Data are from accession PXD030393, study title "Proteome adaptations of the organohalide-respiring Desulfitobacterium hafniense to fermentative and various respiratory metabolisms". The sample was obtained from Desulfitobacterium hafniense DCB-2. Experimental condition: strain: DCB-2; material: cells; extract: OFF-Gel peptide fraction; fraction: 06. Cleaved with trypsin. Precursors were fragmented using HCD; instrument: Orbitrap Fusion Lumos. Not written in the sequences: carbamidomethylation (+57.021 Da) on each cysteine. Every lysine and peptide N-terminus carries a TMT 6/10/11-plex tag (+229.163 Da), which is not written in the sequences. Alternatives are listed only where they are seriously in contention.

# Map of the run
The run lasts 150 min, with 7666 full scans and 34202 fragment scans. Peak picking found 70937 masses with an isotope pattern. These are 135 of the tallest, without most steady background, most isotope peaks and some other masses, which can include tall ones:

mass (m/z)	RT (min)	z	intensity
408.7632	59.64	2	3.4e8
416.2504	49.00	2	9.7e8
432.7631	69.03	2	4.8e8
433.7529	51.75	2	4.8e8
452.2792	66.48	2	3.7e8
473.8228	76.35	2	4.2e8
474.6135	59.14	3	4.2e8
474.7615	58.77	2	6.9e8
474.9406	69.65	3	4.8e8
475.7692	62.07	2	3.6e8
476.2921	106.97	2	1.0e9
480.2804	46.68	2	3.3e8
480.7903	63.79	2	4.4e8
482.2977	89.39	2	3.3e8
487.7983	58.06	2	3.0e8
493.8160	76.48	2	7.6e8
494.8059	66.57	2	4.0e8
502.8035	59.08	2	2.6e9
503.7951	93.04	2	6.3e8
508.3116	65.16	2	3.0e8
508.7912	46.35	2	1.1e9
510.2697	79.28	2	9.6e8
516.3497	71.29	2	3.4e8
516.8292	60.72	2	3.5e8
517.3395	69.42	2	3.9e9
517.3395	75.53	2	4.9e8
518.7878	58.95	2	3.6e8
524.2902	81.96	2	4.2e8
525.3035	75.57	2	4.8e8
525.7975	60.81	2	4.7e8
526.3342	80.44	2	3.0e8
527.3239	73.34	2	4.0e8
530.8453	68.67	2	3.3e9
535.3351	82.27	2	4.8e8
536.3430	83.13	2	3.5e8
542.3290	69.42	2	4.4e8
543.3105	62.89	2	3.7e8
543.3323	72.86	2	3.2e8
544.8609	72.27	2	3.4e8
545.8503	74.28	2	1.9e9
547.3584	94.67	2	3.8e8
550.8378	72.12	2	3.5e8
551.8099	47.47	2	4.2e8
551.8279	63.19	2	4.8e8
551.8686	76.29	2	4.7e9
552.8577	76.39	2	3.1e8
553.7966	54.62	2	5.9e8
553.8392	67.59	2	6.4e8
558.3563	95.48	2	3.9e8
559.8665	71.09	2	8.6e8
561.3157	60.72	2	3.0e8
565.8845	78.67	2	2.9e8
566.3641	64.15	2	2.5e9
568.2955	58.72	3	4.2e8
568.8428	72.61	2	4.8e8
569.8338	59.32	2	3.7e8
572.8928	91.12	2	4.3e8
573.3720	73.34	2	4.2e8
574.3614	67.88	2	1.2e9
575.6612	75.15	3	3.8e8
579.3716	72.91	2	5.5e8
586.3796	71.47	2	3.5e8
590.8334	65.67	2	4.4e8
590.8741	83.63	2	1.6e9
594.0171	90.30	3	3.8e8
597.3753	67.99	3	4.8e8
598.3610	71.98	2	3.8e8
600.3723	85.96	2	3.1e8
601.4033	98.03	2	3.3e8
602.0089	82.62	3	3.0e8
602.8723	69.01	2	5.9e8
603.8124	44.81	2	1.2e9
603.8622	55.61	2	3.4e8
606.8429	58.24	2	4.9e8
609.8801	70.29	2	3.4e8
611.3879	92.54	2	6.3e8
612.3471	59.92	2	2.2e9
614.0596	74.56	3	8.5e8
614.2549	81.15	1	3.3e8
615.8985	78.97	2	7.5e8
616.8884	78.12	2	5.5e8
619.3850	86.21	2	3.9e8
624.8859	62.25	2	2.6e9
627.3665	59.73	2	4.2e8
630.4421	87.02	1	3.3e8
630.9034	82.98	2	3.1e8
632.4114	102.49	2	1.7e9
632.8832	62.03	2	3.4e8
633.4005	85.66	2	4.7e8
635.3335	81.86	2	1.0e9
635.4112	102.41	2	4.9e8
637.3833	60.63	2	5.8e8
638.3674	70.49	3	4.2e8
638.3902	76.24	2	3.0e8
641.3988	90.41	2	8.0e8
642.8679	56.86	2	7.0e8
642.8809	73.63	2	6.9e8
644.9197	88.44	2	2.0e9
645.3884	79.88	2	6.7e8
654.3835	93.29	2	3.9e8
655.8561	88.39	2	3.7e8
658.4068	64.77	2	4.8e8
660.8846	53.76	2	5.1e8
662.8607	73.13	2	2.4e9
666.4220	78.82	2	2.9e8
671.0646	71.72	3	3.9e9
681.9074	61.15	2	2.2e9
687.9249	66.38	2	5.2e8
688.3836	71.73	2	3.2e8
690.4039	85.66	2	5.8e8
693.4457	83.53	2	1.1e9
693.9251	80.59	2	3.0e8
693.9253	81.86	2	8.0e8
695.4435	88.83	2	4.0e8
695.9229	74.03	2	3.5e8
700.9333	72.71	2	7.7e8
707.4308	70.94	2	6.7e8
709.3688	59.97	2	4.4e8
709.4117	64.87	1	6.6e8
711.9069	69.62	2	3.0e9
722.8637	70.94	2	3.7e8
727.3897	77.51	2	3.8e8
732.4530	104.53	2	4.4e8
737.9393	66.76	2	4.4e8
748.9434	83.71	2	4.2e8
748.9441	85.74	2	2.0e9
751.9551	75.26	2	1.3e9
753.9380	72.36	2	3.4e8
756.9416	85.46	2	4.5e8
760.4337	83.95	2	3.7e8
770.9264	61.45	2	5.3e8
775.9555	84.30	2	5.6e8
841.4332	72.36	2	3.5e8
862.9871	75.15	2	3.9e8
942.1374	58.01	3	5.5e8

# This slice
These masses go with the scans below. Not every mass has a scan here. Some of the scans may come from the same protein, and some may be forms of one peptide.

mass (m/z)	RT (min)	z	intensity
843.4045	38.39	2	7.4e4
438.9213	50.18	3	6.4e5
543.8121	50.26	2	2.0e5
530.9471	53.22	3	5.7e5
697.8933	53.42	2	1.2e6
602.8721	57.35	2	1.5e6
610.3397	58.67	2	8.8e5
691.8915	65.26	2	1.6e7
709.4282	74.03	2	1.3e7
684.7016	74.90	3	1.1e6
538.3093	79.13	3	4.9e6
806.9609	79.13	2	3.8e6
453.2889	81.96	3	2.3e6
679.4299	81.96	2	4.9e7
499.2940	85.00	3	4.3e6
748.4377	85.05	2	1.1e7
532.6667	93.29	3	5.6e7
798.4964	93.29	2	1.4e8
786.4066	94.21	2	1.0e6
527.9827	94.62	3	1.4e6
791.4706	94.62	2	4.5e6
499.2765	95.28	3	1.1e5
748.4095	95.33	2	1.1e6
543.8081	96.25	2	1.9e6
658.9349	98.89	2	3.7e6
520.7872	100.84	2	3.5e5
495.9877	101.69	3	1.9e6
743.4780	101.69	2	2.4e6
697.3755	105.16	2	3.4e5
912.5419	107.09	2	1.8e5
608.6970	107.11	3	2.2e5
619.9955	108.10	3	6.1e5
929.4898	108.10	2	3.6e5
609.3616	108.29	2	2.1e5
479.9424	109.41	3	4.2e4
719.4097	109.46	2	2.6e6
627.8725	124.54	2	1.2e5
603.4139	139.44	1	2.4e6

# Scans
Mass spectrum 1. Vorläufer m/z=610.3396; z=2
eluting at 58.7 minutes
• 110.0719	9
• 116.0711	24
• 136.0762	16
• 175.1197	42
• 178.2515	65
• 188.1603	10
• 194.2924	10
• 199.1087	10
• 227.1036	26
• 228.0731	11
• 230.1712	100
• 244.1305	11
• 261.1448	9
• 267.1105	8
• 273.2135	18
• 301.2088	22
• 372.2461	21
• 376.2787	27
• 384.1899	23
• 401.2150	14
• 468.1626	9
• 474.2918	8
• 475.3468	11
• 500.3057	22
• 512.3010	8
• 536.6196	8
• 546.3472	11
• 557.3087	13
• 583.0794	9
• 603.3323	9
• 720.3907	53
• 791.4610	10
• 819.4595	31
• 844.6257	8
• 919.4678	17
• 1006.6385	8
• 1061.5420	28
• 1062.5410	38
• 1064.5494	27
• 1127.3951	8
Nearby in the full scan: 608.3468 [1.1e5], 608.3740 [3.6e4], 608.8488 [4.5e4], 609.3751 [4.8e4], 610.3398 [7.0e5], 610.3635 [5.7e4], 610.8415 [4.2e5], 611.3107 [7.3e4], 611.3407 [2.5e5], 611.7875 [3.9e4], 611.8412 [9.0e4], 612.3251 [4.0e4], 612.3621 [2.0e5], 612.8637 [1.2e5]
Peptide: AAQYGVPER - almost certain
Assignments: 230.1712 = intact tag; 720.3907 = b5; 175.1197 = y1; 819.4595 = b6; 384.1899 = y3-NH3; 301.2088 = b1; 500.3057 = b3; 372.2461 = b2; 273.2135 = a1; 919.4678 = y8; 136.0762 = imm Y; 401.2150 = y3; 557.3087 = y5; 791.4610 = a6

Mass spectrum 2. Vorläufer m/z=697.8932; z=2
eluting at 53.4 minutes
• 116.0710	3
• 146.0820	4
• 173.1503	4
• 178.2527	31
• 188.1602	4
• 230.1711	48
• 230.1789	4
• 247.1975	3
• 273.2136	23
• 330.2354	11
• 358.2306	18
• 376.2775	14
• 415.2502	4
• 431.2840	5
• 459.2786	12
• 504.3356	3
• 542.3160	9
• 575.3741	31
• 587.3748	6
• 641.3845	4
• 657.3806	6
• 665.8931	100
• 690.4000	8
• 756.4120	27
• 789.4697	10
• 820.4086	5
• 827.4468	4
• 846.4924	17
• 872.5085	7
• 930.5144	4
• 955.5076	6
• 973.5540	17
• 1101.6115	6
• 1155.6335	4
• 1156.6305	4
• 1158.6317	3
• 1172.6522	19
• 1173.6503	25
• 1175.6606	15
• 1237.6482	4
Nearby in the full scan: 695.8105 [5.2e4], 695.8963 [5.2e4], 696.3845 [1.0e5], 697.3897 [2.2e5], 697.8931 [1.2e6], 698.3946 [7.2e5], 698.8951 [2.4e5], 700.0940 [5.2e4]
Peptide: QTM(+15.99)VDAQK - almost certain
Assignments: 665.8931 = prec-CH4SO++; 230.1711 = intact tag; 575.3741 = y3; 756.4120 = b5-CH4SO; 358.2306 = b1; 973.5540 = y7-CH4SO; 376.2775 = y1; 459.2786 = b2; 330.2354 = a1; 789.4697 = y5; 542.3160 = b3-CH4SO; 690.4000 = y4; 872.5085 = y6-CH4SO; 955.5076 = b7-CH4SO; 820.4086 = b5; 431.2840 = a2; 641.3845 = b4-CH4SO; 827.4468 = b6-CH4SO; 504.3356 = y2

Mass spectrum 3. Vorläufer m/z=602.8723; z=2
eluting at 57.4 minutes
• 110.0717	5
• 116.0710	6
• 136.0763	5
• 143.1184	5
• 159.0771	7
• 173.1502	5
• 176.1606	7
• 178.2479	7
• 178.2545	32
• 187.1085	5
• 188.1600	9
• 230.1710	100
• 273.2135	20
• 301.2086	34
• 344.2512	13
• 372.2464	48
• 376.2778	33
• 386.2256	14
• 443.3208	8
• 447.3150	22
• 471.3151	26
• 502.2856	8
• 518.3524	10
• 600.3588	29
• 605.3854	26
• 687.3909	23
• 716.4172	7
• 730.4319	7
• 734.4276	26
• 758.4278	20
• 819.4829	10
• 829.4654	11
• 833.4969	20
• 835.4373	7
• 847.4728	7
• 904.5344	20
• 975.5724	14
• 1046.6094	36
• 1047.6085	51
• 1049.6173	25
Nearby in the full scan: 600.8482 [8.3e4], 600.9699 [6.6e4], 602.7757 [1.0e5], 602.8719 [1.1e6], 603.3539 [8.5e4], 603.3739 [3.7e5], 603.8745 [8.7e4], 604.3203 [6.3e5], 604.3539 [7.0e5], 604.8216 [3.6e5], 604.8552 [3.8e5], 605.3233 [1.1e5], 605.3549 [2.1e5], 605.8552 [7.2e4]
Peptide: AAVESAAK - almost certain
Assignments: 230.1710 = intact tag; 372.2464 = b2; 301.2086 = b1; 376.2778 = y1; 600.3588 = b4; 605.3854 = y4; 471.3151 = b3; 734.4276 = y5; 687.3909 = b5; 447.3150 = y2; 833.4969 = y6; 904.5344 = y7; 758.4278 = b6; 273.2135 = a1; 344.2512 = a2; 829.4654 = b7; 518.3524 = y3; 443.3208 = a3; 730.4319 = a6; 716.4172 = y5-H2O; 159.0771 = int(SA)

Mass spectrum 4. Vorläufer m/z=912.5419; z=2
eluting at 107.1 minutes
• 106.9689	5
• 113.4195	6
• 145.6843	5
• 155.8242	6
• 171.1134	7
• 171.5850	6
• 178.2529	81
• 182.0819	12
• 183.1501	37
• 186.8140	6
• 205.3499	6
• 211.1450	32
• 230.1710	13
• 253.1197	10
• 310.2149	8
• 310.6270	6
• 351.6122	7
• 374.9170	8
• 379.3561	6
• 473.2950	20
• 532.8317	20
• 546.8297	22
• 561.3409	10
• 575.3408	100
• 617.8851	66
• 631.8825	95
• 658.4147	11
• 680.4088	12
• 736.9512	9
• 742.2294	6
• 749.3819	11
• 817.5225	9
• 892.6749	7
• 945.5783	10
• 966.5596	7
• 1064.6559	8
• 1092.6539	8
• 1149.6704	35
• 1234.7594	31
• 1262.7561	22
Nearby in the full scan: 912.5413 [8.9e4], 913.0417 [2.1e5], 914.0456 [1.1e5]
Peptide: TKEQFGLPIVAY - almost certain
Assignments: 575.3408 = b6++; 631.8825 = b7++; 183.1501 = int(LP-CO); 1149.6704 = b6; 211.1450 = int(LP); 1234.7594 = a7; 1262.7561 = b7; 230.1710 = intact tag; 182.0819 = y1; 680.4088 = b8++; 945.5783 = b4; 253.1197 = y2; 817.5225 = b3; 736.9512 = b9++; 310.2149 = int(PIV); 1064.6559 = a5; 1092.6539 = b5; 171.1134 = int(GL)

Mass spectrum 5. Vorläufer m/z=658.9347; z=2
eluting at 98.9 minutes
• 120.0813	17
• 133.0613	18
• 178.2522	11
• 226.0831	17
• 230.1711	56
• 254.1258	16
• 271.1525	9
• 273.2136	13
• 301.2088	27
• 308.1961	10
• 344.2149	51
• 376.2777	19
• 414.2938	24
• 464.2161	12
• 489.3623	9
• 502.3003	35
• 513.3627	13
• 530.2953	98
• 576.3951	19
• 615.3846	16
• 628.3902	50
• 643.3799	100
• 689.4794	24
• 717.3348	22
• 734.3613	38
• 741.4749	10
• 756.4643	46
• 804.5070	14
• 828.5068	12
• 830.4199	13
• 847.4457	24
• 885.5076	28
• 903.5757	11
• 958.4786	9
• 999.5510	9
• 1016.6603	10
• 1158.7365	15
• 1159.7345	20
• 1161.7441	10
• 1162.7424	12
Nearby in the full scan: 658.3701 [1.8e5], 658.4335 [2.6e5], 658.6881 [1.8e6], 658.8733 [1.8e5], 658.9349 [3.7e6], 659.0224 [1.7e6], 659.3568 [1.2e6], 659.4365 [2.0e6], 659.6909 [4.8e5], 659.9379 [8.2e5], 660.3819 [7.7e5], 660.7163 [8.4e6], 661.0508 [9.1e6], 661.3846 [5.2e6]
Peptide: ALVDISLK - almost certain
Assignments: 230.1711 = intact tag; 628.3902 = b4; 301.2088 = b1; 689.4794 = y4; 414.2938 = b2; 576.3951 = y3; 376.2777 = y1; 804.5070 = y5; 513.3627 = b3; 273.2136 = a1; 828.5068 = b6; 903.5757 = y6; 741.4749 = b5; 1016.6603 = y7; 489.3623 = y2

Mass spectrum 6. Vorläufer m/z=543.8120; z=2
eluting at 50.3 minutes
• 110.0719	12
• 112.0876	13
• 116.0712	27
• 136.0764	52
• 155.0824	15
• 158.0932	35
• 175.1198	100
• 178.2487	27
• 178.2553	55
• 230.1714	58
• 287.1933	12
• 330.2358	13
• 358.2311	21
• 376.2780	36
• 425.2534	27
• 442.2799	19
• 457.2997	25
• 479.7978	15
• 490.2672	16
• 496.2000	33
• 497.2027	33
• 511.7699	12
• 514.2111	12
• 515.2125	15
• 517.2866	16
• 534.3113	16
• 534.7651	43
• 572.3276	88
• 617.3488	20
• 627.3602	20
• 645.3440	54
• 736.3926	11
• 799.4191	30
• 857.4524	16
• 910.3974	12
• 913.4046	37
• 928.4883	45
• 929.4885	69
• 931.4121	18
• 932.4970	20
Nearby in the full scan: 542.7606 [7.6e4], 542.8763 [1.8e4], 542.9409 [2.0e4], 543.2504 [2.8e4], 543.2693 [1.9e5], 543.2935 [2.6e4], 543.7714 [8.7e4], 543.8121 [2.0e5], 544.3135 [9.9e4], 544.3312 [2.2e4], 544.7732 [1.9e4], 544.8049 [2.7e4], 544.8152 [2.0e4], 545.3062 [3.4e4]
Peptide: TEGQPGLR - almost certain
Assignments: 175.1198 = y1; 230.1714 = intact tag; 645.3440 = b4; 158.0932 = y1-NH3; 799.4191 = b6; 425.2534 = y4-NH3; 617.3488 = a4; 627.3602 = y6; 442.2799 = y4; 517.2866 = b3; 112.0876 = imm R-NH3

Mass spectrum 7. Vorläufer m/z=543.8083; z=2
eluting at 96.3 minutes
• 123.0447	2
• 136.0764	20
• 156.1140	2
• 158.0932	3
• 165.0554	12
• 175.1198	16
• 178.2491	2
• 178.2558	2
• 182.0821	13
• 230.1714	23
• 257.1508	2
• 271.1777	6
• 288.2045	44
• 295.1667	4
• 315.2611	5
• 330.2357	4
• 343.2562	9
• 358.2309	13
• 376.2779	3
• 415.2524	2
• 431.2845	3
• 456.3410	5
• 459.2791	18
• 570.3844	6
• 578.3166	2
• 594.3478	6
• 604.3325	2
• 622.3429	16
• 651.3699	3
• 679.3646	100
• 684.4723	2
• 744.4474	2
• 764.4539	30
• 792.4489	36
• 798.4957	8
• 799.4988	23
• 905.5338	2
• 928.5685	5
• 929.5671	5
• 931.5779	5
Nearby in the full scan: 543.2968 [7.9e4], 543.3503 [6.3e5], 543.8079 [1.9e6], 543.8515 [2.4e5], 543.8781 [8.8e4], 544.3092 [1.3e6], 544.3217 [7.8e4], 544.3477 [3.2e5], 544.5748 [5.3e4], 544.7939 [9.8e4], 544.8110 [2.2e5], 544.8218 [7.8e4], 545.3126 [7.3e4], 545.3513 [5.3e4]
Peptide: QTYGLIY - almost certain
Assignments: 679.3646 = b4; 792.4489 = b5; 764.4539 = a5; 230.1714 = intact tag; 136.0764 = imm Y; 459.2791 = b2; 622.3429 = b3; 358.2309 = b1; 182.0821 = y1; 594.3478 = a3; 330.2357 = a1; 295.1667 = y2; 651.3699 = a4; 431.2845 = a2; 604.3325 = b3-H2O; 905.5338 = b6

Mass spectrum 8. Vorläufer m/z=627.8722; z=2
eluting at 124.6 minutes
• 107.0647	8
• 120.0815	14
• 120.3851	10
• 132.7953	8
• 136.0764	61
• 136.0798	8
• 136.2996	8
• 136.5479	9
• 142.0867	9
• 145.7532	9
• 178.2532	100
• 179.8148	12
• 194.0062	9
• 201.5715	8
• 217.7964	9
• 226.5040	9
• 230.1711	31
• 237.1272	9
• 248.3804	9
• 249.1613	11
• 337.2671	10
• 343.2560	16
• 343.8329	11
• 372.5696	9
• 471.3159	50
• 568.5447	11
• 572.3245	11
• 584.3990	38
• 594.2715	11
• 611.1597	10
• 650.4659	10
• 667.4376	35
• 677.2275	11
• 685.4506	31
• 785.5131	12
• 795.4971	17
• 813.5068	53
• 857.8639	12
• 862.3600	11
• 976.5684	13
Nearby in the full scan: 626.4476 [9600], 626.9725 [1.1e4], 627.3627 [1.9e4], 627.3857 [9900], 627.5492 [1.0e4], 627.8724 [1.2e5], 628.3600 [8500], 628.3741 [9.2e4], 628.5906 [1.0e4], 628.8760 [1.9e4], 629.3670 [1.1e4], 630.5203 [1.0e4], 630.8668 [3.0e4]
Peptide: IQLTQYLF - almost certain
Assignments: 136.0764 = imm Y; 813.5068 = b5; 471.3159 = b2; 584.3990 = b3; 667.4376 = b4-H2O; 230.1711 = intact tag; 685.4506 = b4; 795.4971 = b5-H2O; 343.2560 = b1; 120.0815 = imm F; 976.5684 = b6; 785.5131 = a5

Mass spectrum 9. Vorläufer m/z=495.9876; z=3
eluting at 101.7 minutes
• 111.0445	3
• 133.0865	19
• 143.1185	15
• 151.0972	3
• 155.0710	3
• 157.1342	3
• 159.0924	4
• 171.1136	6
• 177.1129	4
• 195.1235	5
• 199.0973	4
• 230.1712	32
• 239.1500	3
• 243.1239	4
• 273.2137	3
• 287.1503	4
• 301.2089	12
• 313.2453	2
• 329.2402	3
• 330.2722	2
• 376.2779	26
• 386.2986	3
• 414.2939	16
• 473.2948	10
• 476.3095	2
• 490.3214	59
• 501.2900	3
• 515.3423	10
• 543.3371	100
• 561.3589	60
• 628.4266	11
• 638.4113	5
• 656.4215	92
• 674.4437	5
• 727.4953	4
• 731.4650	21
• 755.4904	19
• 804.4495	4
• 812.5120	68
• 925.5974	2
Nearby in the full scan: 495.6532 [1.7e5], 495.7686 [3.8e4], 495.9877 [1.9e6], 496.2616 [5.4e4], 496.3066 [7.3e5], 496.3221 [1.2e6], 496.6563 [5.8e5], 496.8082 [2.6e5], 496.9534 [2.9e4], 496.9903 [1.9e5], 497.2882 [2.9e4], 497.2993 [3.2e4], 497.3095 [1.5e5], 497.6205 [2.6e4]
Peptide: ALELVGLANK - almost certain
Assignments: 543.3371 = b3; 656.4215 = b4; 812.5120 = b6; 561.3589 = y3; 490.3214 = y2; 230.1712 = intact tag; 376.2779 = y1; 731.4650 = y5; 755.4904 = b5; 414.2939 = b2; 143.1185 = int(GL-CO); 301.2089 = b1; 628.4266 = a4; 473.2948 = y2-NH3; 515.3423 = a3; 171.1136 = int(GL); 638.4113 = b4-H2O; 674.4437 = y4; 727.4953 = a5; 386.2986 = a2; 273.2137 = a1; 925.5974 = b7

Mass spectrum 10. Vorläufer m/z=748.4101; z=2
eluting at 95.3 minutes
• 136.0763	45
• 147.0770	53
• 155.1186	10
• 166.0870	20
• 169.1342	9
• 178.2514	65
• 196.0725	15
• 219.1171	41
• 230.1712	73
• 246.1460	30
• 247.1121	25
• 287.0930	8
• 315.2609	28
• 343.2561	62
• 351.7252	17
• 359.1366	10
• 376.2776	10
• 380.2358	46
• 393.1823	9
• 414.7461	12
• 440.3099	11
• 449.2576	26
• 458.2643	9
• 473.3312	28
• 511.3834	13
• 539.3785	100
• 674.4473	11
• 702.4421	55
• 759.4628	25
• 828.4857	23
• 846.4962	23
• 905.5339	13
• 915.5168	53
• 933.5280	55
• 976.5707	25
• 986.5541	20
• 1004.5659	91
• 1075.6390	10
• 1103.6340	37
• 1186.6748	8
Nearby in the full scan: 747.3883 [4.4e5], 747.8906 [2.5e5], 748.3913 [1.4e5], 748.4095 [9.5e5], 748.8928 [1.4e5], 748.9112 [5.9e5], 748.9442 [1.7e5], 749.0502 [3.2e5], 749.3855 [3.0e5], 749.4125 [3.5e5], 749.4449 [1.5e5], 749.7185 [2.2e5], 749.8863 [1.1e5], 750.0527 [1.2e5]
Peptide: LPVYGSSAVM(+15.99)VQ - almost certain
Assignments: 539.3785 = b3; 1004.5659 = b8; 230.1712 = intact tag; 343.2561 = b1; 702.4421 = b4; 933.5280 = b7; 147.0770 = y1; 915.5168 = b7-H2O; 136.0763 = imm Y; 219.1171 = int(VM(+15.99)-CO); 1103.6340 = b9; 246.1460 = y2; 315.2609 = a1; 759.4628 = b5; 976.5707 = a8; 247.1121 = int(VM(+15.99)); 846.4962 = b6; 828.4857 = b6-H2O; 986.5541 = b8-H2O; 511.3834 = a3; 905.5339 = a7; 440.3099 = b2; 674.4473 = a4; 1075.6390 = a9; 393.1823 = y3; 1186.6748 = b10-CH4SO

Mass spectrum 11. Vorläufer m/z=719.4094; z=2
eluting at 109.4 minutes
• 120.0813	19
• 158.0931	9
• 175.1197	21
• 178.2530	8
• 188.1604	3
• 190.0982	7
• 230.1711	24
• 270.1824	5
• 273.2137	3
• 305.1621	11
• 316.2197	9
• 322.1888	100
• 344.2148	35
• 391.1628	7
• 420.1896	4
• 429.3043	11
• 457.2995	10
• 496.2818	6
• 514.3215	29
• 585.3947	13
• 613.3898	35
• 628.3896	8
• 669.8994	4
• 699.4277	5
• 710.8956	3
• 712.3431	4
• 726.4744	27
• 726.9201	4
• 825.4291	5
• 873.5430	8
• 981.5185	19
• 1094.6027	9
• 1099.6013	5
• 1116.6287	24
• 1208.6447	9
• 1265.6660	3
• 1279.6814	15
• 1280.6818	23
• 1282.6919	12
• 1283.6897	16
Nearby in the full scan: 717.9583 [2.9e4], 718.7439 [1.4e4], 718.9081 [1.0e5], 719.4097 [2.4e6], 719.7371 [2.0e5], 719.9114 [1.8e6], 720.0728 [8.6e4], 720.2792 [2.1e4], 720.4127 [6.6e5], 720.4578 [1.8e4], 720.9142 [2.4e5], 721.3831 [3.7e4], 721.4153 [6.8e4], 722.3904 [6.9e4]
Peptide: NIGVIFQDFR - almost certain
Assignments: 322.1888 = y2; 613.3898 = b4; 344.2148 = b1; 514.3215 = b3; 726.4744 = b5; 1116.6287 = b8; 230.1711 = intact tag; 175.1197 = y1; 120.0813 = imm F; 981.5185 = y8; 585.3947 = a4; 305.1621 = y2-NH3; 429.3043 = a2; 457.2995 = b2; 316.2197 = a1; 1094.6027 = y9; 158.0931 = y1-NH3; 873.5430 = b6; 391.1628 = int(FQD); 825.4291 = y6; 270.1824 = int(IGV); 1099.6013 = b8-NH3; 712.3431 = y5; 420.1896 = y3-NH3; 710.8956 = prec-NH3++

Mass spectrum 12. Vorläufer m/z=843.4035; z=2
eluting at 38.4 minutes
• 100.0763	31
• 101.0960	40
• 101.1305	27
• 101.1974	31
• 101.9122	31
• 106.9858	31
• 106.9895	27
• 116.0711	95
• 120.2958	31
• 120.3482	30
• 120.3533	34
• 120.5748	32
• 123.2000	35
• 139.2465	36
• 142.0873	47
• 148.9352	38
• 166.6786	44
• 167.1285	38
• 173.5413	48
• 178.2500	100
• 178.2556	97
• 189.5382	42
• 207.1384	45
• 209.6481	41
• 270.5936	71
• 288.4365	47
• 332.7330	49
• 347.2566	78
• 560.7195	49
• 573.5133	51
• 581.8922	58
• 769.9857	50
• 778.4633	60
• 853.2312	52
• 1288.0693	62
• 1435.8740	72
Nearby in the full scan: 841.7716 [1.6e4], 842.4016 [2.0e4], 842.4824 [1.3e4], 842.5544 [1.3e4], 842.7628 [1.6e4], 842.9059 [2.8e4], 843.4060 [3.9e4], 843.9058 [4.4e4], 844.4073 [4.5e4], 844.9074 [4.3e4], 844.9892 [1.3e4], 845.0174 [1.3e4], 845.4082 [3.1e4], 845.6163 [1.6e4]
Peptide: not identified

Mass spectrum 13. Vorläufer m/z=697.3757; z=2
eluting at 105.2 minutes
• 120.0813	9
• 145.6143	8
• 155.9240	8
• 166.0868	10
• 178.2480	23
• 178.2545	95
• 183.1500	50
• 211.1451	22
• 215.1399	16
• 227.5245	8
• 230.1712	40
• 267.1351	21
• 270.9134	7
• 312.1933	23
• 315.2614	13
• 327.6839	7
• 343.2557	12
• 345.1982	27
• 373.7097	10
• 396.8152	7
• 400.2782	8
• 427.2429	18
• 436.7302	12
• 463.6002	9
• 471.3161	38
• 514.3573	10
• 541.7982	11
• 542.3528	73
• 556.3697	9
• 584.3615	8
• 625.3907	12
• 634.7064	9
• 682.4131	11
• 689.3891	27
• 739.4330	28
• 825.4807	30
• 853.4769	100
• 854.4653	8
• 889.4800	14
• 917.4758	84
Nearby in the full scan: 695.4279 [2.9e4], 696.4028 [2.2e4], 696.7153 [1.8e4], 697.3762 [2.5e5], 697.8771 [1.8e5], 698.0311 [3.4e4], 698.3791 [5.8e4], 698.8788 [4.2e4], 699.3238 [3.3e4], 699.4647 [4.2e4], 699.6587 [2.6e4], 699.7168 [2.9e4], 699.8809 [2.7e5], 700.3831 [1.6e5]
Peptide: LGAAM(+15.99)GGNPLTF - almost certain
Assignments: 853.4769 = b8-CH4SO; 917.4758 = b8; 542.3528 = b4; 230.1712 = intact tag; 471.3161 = b3; 739.4330 = b7-CH4SO; 689.3891 = b5; 312.1933 = int(PLT); 267.1351 = y2; 889.4800 = a8; 315.2614 = a1; 343.2557 = b1; 625.3907 = b5-CH4SO; 682.4131 = b6-CH4SO; 514.3573 = a4; 166.0868 = y1; 120.0813 = imm F; 400.2782 = b2

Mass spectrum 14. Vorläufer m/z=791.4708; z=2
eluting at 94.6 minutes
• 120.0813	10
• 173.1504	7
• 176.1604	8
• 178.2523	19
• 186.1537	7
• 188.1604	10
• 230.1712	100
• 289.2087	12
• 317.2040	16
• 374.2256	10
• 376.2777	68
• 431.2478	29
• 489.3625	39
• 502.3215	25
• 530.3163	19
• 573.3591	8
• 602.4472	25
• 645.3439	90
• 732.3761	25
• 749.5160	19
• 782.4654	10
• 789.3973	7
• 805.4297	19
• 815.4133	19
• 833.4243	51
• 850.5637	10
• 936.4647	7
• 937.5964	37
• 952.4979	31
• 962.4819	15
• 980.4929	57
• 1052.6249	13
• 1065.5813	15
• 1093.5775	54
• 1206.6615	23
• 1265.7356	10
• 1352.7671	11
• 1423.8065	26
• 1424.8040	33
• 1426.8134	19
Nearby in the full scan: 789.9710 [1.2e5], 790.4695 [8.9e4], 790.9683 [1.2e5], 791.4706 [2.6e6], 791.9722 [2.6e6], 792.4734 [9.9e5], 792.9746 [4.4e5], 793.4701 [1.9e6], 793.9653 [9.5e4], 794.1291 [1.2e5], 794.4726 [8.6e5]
Peptide: SGGVDSTFLLK - almost certain
Assignments: 230.1712 = intact tag; 645.3439 = b5; 376.2777 = y1; 980.4929 = b8; 1093.5775 = b9; 833.4243 = b7; 489.3625 = y2; 937.5964 = y6; 952.4979 = a8; 431.2478 = b3; 502.3215 = a4; 602.4472 = y3; 732.3761 = b6; 1206.6615 = b10; 749.5160 = y4; 815.4133 = b7-H2O; 530.3163 = b4; 805.4297 = a7; 317.2040 = b1; 1065.5813 = a9; 962.4819 = b8-H2O; 1052.6249 = y7; 289.2087 = a1; 374.2256 = b2; 1265.7356 = y10; 850.5637 = y5; 782.4654 = prec-H2O++; 120.0813 = imm F

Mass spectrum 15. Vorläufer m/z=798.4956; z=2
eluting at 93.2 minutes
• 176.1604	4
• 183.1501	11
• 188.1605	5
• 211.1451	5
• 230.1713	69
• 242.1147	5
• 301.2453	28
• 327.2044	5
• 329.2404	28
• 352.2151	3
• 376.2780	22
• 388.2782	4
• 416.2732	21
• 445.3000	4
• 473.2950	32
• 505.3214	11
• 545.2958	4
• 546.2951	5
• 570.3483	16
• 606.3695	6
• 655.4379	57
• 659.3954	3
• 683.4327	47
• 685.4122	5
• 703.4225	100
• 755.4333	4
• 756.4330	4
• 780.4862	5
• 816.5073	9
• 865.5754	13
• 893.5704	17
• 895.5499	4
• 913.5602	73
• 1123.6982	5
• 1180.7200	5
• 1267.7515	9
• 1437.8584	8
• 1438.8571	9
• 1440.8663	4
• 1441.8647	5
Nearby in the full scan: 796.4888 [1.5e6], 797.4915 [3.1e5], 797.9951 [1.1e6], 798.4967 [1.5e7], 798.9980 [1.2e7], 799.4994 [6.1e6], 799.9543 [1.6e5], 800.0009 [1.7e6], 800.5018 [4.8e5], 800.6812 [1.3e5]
Peptide: VSGPIPLPTEK - almost certain
Assignments: 703.4225 = y4; 913.5602 = y6; 230.1713 = intact tag; 655.4379 = a5; 683.4327 = b5; 473.2950 = b3; 329.2404 = b1; 301.2453 = a1; 376.2780 = y1; 416.2732 = b2; 893.5704 = b7; 570.3483 = b4; 865.5754 = a7; 183.1501 = int(PI-CO); 505.3214 = y2; 1267.7515 = y10; 816.5073 = y5; 606.3695 = y3; 1180.7200 = y9; 780.4862 = b6; 685.4122 = y4-H2O; 211.1451 = int(PI); 1123.6982 = y8; 242.1147 = int(SGP); 445.3000 = a3; 388.2782 = a2; 895.5499 = y6-H2O

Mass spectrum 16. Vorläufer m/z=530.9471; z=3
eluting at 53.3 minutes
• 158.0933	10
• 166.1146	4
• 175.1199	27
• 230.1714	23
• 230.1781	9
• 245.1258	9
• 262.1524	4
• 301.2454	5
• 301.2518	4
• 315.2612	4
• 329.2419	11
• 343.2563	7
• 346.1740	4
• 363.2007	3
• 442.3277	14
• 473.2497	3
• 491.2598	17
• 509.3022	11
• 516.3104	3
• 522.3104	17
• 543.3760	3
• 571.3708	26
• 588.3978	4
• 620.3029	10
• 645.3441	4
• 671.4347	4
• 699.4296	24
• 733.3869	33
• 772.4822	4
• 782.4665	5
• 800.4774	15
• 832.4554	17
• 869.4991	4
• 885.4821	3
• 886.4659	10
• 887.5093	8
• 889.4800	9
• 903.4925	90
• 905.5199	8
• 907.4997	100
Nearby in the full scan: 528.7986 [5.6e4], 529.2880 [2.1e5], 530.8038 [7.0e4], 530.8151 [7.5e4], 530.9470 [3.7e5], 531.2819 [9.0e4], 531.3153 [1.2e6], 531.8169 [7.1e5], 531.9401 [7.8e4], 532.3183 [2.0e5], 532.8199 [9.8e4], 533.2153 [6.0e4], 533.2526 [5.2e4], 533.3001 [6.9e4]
Peptide: EAAGSAPQFGDRR - highly likely
Assignments: 175.1199 = y1; 230.1714 = intact tag; 158.0933 = y1-NH3; 645.3441 = b5; 166.1146 = y2++

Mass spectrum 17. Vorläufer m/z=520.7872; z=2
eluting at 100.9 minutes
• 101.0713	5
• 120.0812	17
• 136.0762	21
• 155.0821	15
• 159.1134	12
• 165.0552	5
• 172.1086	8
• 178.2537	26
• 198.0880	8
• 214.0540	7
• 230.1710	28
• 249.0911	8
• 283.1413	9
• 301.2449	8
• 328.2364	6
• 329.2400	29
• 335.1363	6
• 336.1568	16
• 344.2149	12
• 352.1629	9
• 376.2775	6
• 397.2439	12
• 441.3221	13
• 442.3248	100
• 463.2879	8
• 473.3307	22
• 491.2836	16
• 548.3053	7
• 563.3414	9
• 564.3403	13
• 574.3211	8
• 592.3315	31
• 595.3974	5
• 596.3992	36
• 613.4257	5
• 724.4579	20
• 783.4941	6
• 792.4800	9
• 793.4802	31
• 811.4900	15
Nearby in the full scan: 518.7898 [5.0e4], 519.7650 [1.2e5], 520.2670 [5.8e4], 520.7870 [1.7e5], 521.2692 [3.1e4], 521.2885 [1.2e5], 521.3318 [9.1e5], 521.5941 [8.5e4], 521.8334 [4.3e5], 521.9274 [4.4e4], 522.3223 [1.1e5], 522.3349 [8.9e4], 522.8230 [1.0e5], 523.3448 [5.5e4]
Peptide: NFTIPGY - highly likely
Assignments: 592.3315 = b3; 230.1710 = intact tag; 136.0762 = imm Y; 120.0812 = imm F; 491.2836 = b2; 336.1568 = y3; 564.3403 = a3; 344.2149 = b1; 574.3211 = b3-H2O; 463.2879 = a2

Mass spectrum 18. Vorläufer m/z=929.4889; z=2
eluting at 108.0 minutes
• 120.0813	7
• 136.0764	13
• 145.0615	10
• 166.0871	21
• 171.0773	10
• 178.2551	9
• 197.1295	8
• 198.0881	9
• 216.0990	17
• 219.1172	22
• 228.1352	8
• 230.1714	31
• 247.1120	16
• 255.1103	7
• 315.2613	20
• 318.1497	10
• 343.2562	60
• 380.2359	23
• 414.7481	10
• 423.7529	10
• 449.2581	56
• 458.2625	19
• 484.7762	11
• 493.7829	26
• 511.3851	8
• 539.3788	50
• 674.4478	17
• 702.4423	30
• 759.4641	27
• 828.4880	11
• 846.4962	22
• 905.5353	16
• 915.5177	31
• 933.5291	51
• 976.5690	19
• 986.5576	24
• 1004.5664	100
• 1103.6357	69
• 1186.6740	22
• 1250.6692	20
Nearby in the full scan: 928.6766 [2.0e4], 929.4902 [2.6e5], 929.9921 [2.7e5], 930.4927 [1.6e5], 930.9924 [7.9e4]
Against scan 10, this peptide measures about 362.16 Da heavier. The peaks in common include scan 10's b1, b3, b4, b5, b6, b7, b8 and b9.
Peptide: LPVYGSSAVM(+15.99)VQSGAF - almost certain
Assignments: 1004.5664 = b8; 1103.6357 = b9; 343.2562 = b1; 933.5291 = b7; 539.3788 = b3; 230.1714 = intact tag; 915.5177 = b7-H2O; 702.4423 = b4; 759.4641 = b5; 986.5576 = b8-H2O; 846.4962 = b6; 1186.6740 = b10-CH4SO; 219.1172 = int(VM(+15.99)-CO); 166.0871 = y1; 1250.6692 = b10; 315.2613 = a1; 976.5690 = a8; 216.0990 = int(QS); 674.4478 = a4; 247.1120 = int(VM(+15.99)); 905.5353 = a7; 136.0764 = imm Y; 828.4880 = b6-H2O; 145.0615 = int(GS); 318.1497 = int(AVM(+15.99)); 198.0881 = int(QS-H2O); 228.1352 = int(VQ); 197.1295 = int(PV); 511.3851 = a3; 120.0813 = imm F

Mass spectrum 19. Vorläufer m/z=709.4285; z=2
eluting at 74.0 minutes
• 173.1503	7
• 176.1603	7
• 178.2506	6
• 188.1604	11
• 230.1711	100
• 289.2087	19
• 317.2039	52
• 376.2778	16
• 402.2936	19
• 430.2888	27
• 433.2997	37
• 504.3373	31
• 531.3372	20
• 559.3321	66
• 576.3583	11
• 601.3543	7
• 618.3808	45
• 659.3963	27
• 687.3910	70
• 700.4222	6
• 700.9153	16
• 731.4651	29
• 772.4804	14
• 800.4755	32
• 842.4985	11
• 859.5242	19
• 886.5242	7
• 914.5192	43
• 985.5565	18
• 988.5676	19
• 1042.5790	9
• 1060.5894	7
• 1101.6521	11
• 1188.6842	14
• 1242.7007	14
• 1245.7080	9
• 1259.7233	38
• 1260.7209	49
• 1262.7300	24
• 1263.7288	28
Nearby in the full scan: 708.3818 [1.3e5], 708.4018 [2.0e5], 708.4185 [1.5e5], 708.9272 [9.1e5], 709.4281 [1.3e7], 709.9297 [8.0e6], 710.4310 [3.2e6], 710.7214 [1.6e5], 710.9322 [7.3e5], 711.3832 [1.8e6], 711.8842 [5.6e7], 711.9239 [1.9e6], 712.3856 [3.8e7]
Peptide: SLEQLNAGK - almost certain
Assignments: 230.1711 = intact tag; 687.3910 = b4; 559.3321 = b3; 317.2039 = b1; 618.3808 = y4; 914.5192 = b6; 433.2997 = y2; 800.4755 = b5; 504.3373 = y3; 731.4651 = y5; 430.2888 = b2; 659.3963 = a4; 531.3372 = a3; 402.2936 = a2; 988.5676 = y7; 859.5242 = y6; 289.2087 = a1; 985.5565 = b7; 376.2778 = y1; 700.9153 = prec-NH3++; 772.4804 = a5; 1101.6521 = y8; 842.4985 = y6-NH3; 1042.5790 = b8; 601.3543 = y4-NH3; 886.5242 = a6; 700.4222 = prec-H2O++

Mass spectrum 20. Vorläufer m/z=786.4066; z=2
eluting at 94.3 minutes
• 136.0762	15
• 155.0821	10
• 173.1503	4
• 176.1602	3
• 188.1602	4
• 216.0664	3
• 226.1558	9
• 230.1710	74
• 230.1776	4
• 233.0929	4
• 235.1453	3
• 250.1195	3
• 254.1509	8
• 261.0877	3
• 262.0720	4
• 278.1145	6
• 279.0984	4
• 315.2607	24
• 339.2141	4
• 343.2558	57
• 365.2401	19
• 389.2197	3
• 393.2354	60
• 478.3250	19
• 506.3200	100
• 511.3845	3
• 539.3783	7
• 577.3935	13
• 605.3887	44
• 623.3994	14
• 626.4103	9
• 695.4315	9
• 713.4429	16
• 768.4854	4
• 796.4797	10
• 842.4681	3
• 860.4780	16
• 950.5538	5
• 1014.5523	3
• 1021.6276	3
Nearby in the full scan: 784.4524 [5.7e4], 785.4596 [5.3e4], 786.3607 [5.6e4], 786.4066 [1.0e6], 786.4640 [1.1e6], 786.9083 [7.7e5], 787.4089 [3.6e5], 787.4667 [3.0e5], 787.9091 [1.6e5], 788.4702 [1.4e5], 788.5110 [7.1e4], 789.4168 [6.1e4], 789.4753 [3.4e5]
Peptide: IPVSSM(+15.99)PGVYNY - almost certain
Assignments: 230.1710 = intact tag; 343.2558 = b1; 315.2607 = a1; 860.4780 = b6; 713.4429 = b5; 136.0762 = imm Y; 796.4797 = b6-CH4SO; 626.4103 = b4; 695.4315 = b5-H2O; 254.1509 = int(PGV); 539.3783 = b3; 278.1145 = y2-H2O; 950.5538 = b8-CH4SO; 279.0984 = y2-NH3; 1014.5523 = b8; 842.4681 = b6-H2O; 511.3845 = a3

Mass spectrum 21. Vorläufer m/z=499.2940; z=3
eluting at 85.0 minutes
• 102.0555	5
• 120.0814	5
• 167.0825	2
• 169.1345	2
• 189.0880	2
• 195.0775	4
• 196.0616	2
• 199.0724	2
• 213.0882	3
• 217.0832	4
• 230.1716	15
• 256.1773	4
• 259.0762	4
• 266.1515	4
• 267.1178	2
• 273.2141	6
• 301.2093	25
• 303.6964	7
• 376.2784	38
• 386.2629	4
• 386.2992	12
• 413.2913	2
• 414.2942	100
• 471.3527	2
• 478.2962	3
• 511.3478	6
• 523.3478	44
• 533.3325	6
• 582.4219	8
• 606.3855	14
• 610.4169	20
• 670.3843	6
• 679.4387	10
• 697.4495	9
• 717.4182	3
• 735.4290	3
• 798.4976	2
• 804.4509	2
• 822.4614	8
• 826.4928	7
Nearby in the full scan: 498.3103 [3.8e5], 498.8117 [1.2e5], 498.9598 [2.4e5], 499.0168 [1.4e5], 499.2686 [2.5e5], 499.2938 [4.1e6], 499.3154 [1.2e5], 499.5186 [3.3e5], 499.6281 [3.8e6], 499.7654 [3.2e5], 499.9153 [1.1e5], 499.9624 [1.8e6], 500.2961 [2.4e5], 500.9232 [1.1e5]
Peptide: AIPVSEM(+15.99)FK - almost certain
Assignments: 414.2942 = b2; 523.3478 = y2; 376.2784 = y1; 301.2093 = b1; 610.4169 = b4; 230.1716 = intact tag; 606.3855 = y3-CH4SO; 386.2992 = a2; 679.4387 = b5-H2O; 697.4495 = b5; 582.4219 = a4; 822.4614 = y5-CH4SO; 826.4928 = b6; 511.3478 = b3; 273.2141 = a1; 670.3843 = y3; 120.0814 = imm F; 102.0555 = imm E; 217.0832 = int(SE); 735.4290 = y4-CH4SO; 189.0880 = int(SE-CO); 199.0724 = int(SE-H2O); 798.4976 = a6

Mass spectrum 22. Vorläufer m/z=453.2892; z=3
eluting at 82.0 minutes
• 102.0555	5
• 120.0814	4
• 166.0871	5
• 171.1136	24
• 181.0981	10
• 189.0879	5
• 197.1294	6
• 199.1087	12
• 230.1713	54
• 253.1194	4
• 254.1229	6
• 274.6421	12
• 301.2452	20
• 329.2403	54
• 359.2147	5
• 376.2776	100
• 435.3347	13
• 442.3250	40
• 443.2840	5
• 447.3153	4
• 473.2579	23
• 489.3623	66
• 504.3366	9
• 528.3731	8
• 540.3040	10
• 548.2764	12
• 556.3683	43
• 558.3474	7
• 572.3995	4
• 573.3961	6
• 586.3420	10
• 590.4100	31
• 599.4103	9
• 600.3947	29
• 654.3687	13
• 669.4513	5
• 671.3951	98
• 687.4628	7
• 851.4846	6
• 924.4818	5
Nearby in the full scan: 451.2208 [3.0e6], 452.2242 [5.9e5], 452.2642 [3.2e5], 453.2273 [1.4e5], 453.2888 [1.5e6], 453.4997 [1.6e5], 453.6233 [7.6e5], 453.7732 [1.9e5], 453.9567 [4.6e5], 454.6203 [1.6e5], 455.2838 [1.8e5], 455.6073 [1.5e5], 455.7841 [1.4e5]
Peptide: VLNDPTLK - almost certain
Assignments: 376.2776 = y1; 671.3951 = b4; 489.3623 = y2; 230.1713 = intact tag; 329.2403 = b1; 556.3683 = b3; 442.3250 = b2; 590.4100 = y3; 171.1136 = int(PT-CO); 301.2452 = a1; 654.3687 = b4-NH3; 199.1087 = int(PT); 181.0981 = int(PT-H2O); 528.3731 = a3; 687.4628 = y4; 851.4846 = b6-H2O; 669.4513 = y4-H2O; 572.3995 = y3-H2O

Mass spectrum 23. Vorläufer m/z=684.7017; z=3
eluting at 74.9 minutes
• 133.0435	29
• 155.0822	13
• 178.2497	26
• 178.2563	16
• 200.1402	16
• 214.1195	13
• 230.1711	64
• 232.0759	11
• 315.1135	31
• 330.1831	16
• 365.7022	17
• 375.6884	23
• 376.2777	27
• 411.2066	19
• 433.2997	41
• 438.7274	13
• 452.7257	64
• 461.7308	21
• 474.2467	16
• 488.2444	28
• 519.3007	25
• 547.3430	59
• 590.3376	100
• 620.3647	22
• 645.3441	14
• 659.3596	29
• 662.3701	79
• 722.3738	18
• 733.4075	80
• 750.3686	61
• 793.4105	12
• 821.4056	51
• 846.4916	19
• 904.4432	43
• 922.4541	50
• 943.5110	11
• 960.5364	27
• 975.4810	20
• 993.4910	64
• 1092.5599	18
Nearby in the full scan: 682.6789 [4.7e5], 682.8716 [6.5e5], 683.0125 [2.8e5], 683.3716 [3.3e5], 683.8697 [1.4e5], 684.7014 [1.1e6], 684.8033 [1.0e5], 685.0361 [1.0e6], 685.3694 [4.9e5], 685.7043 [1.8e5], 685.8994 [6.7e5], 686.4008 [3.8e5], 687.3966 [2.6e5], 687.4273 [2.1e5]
Peptide: TSTACATAVNLADNGK - almost certain
Assignments: 590.3376 = b4; 733.4075 = y5; 662.3701 = y4; 993.4910 = b8; 230.1711 = intact tag; 750.3686 = b5; 547.3430 = y3; 821.4056 = b6; 922.4541 = b7; 904.4432 = b7-H2O; 433.2997 = y2; 133.0435 = imm C(cam); 960.5364 = y7; 376.2777 = y1; 519.3007 = b3; 975.4810 = b8-H2O; 846.4916 = y6; 722.3738 = a5; 1092.5599 = b9; 645.3441 = y4-NH3; 214.1195 = int(VN); 793.4105 = a6; 943.5110 = y7-NH3; 232.0759 = int(AC)

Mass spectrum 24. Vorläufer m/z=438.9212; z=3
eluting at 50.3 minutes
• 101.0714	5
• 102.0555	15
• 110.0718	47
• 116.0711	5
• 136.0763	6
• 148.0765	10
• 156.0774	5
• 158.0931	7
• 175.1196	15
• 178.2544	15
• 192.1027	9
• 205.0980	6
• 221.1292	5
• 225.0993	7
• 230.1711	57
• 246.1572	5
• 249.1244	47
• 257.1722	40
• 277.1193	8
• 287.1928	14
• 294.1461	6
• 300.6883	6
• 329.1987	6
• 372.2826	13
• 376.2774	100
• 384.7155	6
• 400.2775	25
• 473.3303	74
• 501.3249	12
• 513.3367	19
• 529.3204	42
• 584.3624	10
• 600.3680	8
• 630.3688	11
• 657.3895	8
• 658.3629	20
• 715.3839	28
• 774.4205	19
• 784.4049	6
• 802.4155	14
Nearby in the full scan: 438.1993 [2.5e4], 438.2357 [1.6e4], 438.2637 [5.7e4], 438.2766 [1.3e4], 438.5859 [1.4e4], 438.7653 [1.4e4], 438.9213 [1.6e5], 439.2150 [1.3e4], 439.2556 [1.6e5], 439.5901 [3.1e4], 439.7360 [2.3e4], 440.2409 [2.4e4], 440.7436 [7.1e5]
Peptide: GLEEGSHK - almost certain
Assignments: 376.2774 = y1; 230.1711 = intact tag; 110.0718 = imm H; 529.3204 = b3; 257.1722 = y2++; 715.3839 = b5; 400.2775 = b2; 658.3629 = b4; 774.4205 = a6; 513.3367 = y2; 102.0555 = imm E; 287.1928 = b1; 802.4155 = b6; 372.2826 = a2; 501.3249 = a3; 630.3688 = a4; 657.3895 = y4; 600.3680 = y3; 225.0993 = int(SH); 300.6883 = y3++; 329.1987 = y4++; 784.4049 = b6-H2O; 384.7155 = y5-H2O++

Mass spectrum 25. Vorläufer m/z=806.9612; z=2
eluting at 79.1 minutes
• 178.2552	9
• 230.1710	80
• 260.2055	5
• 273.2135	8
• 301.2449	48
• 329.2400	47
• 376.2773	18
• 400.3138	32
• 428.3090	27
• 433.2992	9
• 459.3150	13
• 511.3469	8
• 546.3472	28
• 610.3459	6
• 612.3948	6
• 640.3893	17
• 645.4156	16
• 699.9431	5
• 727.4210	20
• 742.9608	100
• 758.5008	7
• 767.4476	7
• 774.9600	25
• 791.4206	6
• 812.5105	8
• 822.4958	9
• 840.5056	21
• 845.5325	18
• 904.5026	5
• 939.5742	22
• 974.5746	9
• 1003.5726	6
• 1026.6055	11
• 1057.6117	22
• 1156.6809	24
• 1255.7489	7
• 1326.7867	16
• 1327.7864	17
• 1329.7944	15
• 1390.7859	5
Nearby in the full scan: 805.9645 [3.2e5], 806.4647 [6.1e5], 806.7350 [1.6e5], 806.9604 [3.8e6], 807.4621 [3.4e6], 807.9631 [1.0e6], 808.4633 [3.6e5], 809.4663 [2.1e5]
Peptide: VVM(+15.99)ESLVSM(+15.99)K - almost certain
Assignments: 230.1710 = intact tag; 301.2449 = a1; 329.2400 = b1; 400.3138 = a2; 546.3472 = y3-CH4SO; 428.3090 = b2; 774.9600 = prec-CH4SO++; 939.5742 = b7-CH4SO; 840.5056 = b6-CH4SO; 727.4210 = b5-CH4SO; 376.2773 = y1; 845.5325 = y6-CH4SO; 640.3893 = b4-CH4SO; 645.4156 = y4-CH4SO; 459.3150 = y2-CH4SO; 1026.6055 = b8-CH4SO; 822.4958 = y5; 974.5746 = y7-CH4SO; 511.3469 = b3-CH4SO; 758.5008 = y5-CH4SO; 610.3459 = y3; 791.4206 = b5; 1003.5726 = b7; 904.5026 = b6

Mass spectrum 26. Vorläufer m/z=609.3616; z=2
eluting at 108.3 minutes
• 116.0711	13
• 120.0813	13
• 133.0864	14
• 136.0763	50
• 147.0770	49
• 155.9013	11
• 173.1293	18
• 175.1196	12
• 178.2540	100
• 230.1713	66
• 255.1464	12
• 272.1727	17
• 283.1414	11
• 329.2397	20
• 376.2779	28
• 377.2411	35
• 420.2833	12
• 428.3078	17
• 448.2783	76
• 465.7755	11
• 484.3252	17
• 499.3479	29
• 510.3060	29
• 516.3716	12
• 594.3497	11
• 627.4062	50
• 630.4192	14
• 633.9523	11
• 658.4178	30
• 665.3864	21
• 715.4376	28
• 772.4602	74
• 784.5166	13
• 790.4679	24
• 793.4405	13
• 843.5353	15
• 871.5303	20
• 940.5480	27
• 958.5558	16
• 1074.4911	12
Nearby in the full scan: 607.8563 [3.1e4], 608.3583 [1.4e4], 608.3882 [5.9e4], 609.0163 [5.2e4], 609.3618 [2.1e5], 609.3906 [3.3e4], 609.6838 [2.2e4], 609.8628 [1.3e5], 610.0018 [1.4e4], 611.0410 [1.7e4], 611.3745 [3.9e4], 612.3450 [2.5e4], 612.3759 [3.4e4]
Peptide: FAPLGGVSIQ - almost certain
Assignments: 448.2783 = b2; 772.4602 = b6; 230.1713 = intact tag; 147.0770 = y1; 377.2411 = b1; 658.4178 = b4; 715.4376 = b5; 940.5480 = b8-H2O; 871.5303 = b7; 958.5558 = b8; 843.5353 = a7; 630.4192 = a4; 120.0813 = imm F; 420.2833 = a2

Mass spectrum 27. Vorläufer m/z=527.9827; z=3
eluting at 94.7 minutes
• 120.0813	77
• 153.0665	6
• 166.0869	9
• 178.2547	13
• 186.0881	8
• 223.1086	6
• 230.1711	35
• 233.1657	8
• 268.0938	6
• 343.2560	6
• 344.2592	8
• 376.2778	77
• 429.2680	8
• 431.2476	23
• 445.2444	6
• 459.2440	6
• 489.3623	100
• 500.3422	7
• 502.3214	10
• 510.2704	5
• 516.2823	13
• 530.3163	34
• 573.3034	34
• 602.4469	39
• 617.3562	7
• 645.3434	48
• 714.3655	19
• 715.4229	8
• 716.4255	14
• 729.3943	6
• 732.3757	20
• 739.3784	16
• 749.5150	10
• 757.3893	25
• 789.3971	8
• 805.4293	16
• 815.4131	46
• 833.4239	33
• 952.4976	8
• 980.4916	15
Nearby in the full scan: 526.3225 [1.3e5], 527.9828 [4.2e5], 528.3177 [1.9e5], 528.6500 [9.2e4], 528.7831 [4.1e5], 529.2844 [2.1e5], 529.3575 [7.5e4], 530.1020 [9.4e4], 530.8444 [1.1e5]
The same neutral mass as scan 14, at another charge and at about the same time. Recurring here: scan 14's b5, b6, b7, b8, y1, y2, y3 and y4.
Peptide: SGGVDSTFLLK - almost certain
Assignments: 489.3623 = y2; 376.2778 = y1; 120.0813 = imm F; 645.3434 = b5; 815.4131 = b7-H2O; 602.4469 = y3; 230.1711 = intact tag; 530.3163 = b4; 833.4239 = b7; 431.2476 = b3; 732.3757 = b6; 714.3655 = b6-H2O; 805.4293 = a7; 980.4916 = b8; 502.3214 = a4; 749.5150 = y4; 952.4976 = a8

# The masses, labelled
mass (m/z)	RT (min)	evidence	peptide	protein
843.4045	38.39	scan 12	not assigned	-
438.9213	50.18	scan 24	GLEEGSHK	gpsA
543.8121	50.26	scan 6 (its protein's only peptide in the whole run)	TEGQPGLR	ABC transporter related (B8FTF5) (rests on one peptide)
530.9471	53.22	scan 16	EAAGSAPQFGDRR	Delta-aminolevulinic acid dehydratase (B8G2L9)
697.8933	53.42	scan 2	QTM(+15.99)VDAQK	ABC transporter substrate-binding protein (B8FR72)
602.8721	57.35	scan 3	AAVESAAK	Uncharacterized protein (B8FP51)
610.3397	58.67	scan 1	AAQYGVPER	Acyl-ACP thioesterase (B8G1D8)
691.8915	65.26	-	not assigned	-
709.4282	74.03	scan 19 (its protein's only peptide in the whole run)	SLEQLNAGK	Addiction module antitoxin, RelB/DinJ family (B8FVC4) (rests on one peptide)
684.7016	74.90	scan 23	TSTACATAVNLADNGK	Arsenite-activated ATPase ArsA (B8G132)
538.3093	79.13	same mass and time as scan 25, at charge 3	VVM(+15.99)ESLVSM(+15.99)K	Delta-aminolevulinic acid dehydratase (B8G2L9)
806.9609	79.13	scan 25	VVM(+15.99)ESLVSM(+15.99)K	Delta-aminolevulinic acid dehydratase (B8G2L9)
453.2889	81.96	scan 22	VLNDPTLK	Delta-aminolevulinic acid dehydratase (B8G2L9)
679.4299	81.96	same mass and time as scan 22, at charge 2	VLNDPTLK	Delta-aminolevulinic acid dehydratase (B8G2L9)
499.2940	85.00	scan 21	AIPVSEM(+15.99)FK	ABC transporter substrate-binding protein (B8FR72)
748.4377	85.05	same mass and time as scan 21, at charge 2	AIPVSEM(+15.99)FK	ABC transporter substrate-binding protein (B8FR72)
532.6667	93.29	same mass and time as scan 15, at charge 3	VSGPIPLPTEK	rpsJ
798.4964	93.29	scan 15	VSGPIPLPTEK	rpsJ
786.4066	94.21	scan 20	IPVSSM(+15.99)PGVYNY	Delta-aminolevulinic acid dehydratase (B8G2L9)
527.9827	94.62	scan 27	SGGVDSTFLLK	ExsB family protein (B8G2C3)
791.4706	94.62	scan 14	SGGVDSTFLLK	ExsB family protein (B8G2C3)
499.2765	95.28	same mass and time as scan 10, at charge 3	LPVYGSSAVM(+15.99)VQ	ABC transporter substrate-binding protein (B8FR72)
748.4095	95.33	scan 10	LPVYGSSAVM(+15.99)VQ	ABC transporter substrate-binding protein (B8FR72)
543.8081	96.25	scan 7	QTYGLIY	ABC transporter substrate-binding protein (B8FR72)
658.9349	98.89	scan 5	ALVDISLK	ftsE
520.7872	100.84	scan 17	NFTIPGY	Uncharacterized protein (B8FP51)
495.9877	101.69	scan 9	ALELVGLANK	ftsE
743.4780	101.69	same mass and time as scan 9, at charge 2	ALELVGLANK	ftsE
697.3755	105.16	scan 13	LGAAM(+15.99)GGNPLTF	gpsA
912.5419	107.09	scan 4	TKEQFGLPIVAY	Delta-aminolevulinic acid dehydratase (B8G2L9)
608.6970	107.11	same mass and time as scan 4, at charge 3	TKEQFGLPIVAY	Delta-aminolevulinic acid dehydratase (B8G2L9)
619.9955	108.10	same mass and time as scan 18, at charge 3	LPVYGSSAVM(+15.99)VQSGAF	ABC transporter substrate-binding protein (B8FR72)
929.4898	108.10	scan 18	LPVYGSSAVM(+15.99)VQSGAF	ABC transporter substrate-binding protein (B8FR72)
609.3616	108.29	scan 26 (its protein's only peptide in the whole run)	FAPLGGVSIQ	Peptidase M42 family protein (B8FX71) (rests on one peptide)
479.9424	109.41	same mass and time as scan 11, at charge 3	NIGVIFQDFR	ftsE
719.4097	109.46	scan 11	NIGVIFQDFR	ftsE
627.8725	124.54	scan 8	IQLTQYLF	Arsenite-activated ATPase ArsA (B8G132)
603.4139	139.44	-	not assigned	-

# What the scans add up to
- Scans 2, 7, 10, 18 and 21: 5 peptides of ABC transporter substrate-binding protein (Dhaf_1947, B8FR72). These scans cover residues 88-95, 148-156, 166-172 and 246-261 of its 327 residues.
- Scans 3 and 17: 2 peptides of Uncharacterized protein (Dhaf_1524, B8FP51). These scans cover residues 351-357 and 361-368 of its 425 residues.
- Scans 4, 16, 20, 22 and 25: 5 peptides of Delta-aminolevulinic acid dehydratase (Dhaf_3351, B8G2L9). These scans cover residues 44-55, 137-144, 205-217, 259-270 and 293-302 of its 326 residues.
- Scans 5, 9 and 11: 3 peptides of Cell division ATP-binding protein FtsE (ftsE, B8FYY5). These scans cover residues 17-24, 80-89 and 121-130 of its 228 residues.
- Scans 8 and 23: 2 peptides of Arsenite-activated ATPase ArsA (Dhaf_1189, B8G132). These scans cover residues 9-16 and 26-41 of its 578 residues.
- Scans 13 and 24: 2 peptides of Glycerol-3-phosphate dehydrogenase [NAD(P)+] (gpsA, Q24VA4). These scans cover residues 106-113 and 222-233 of its 352 residues.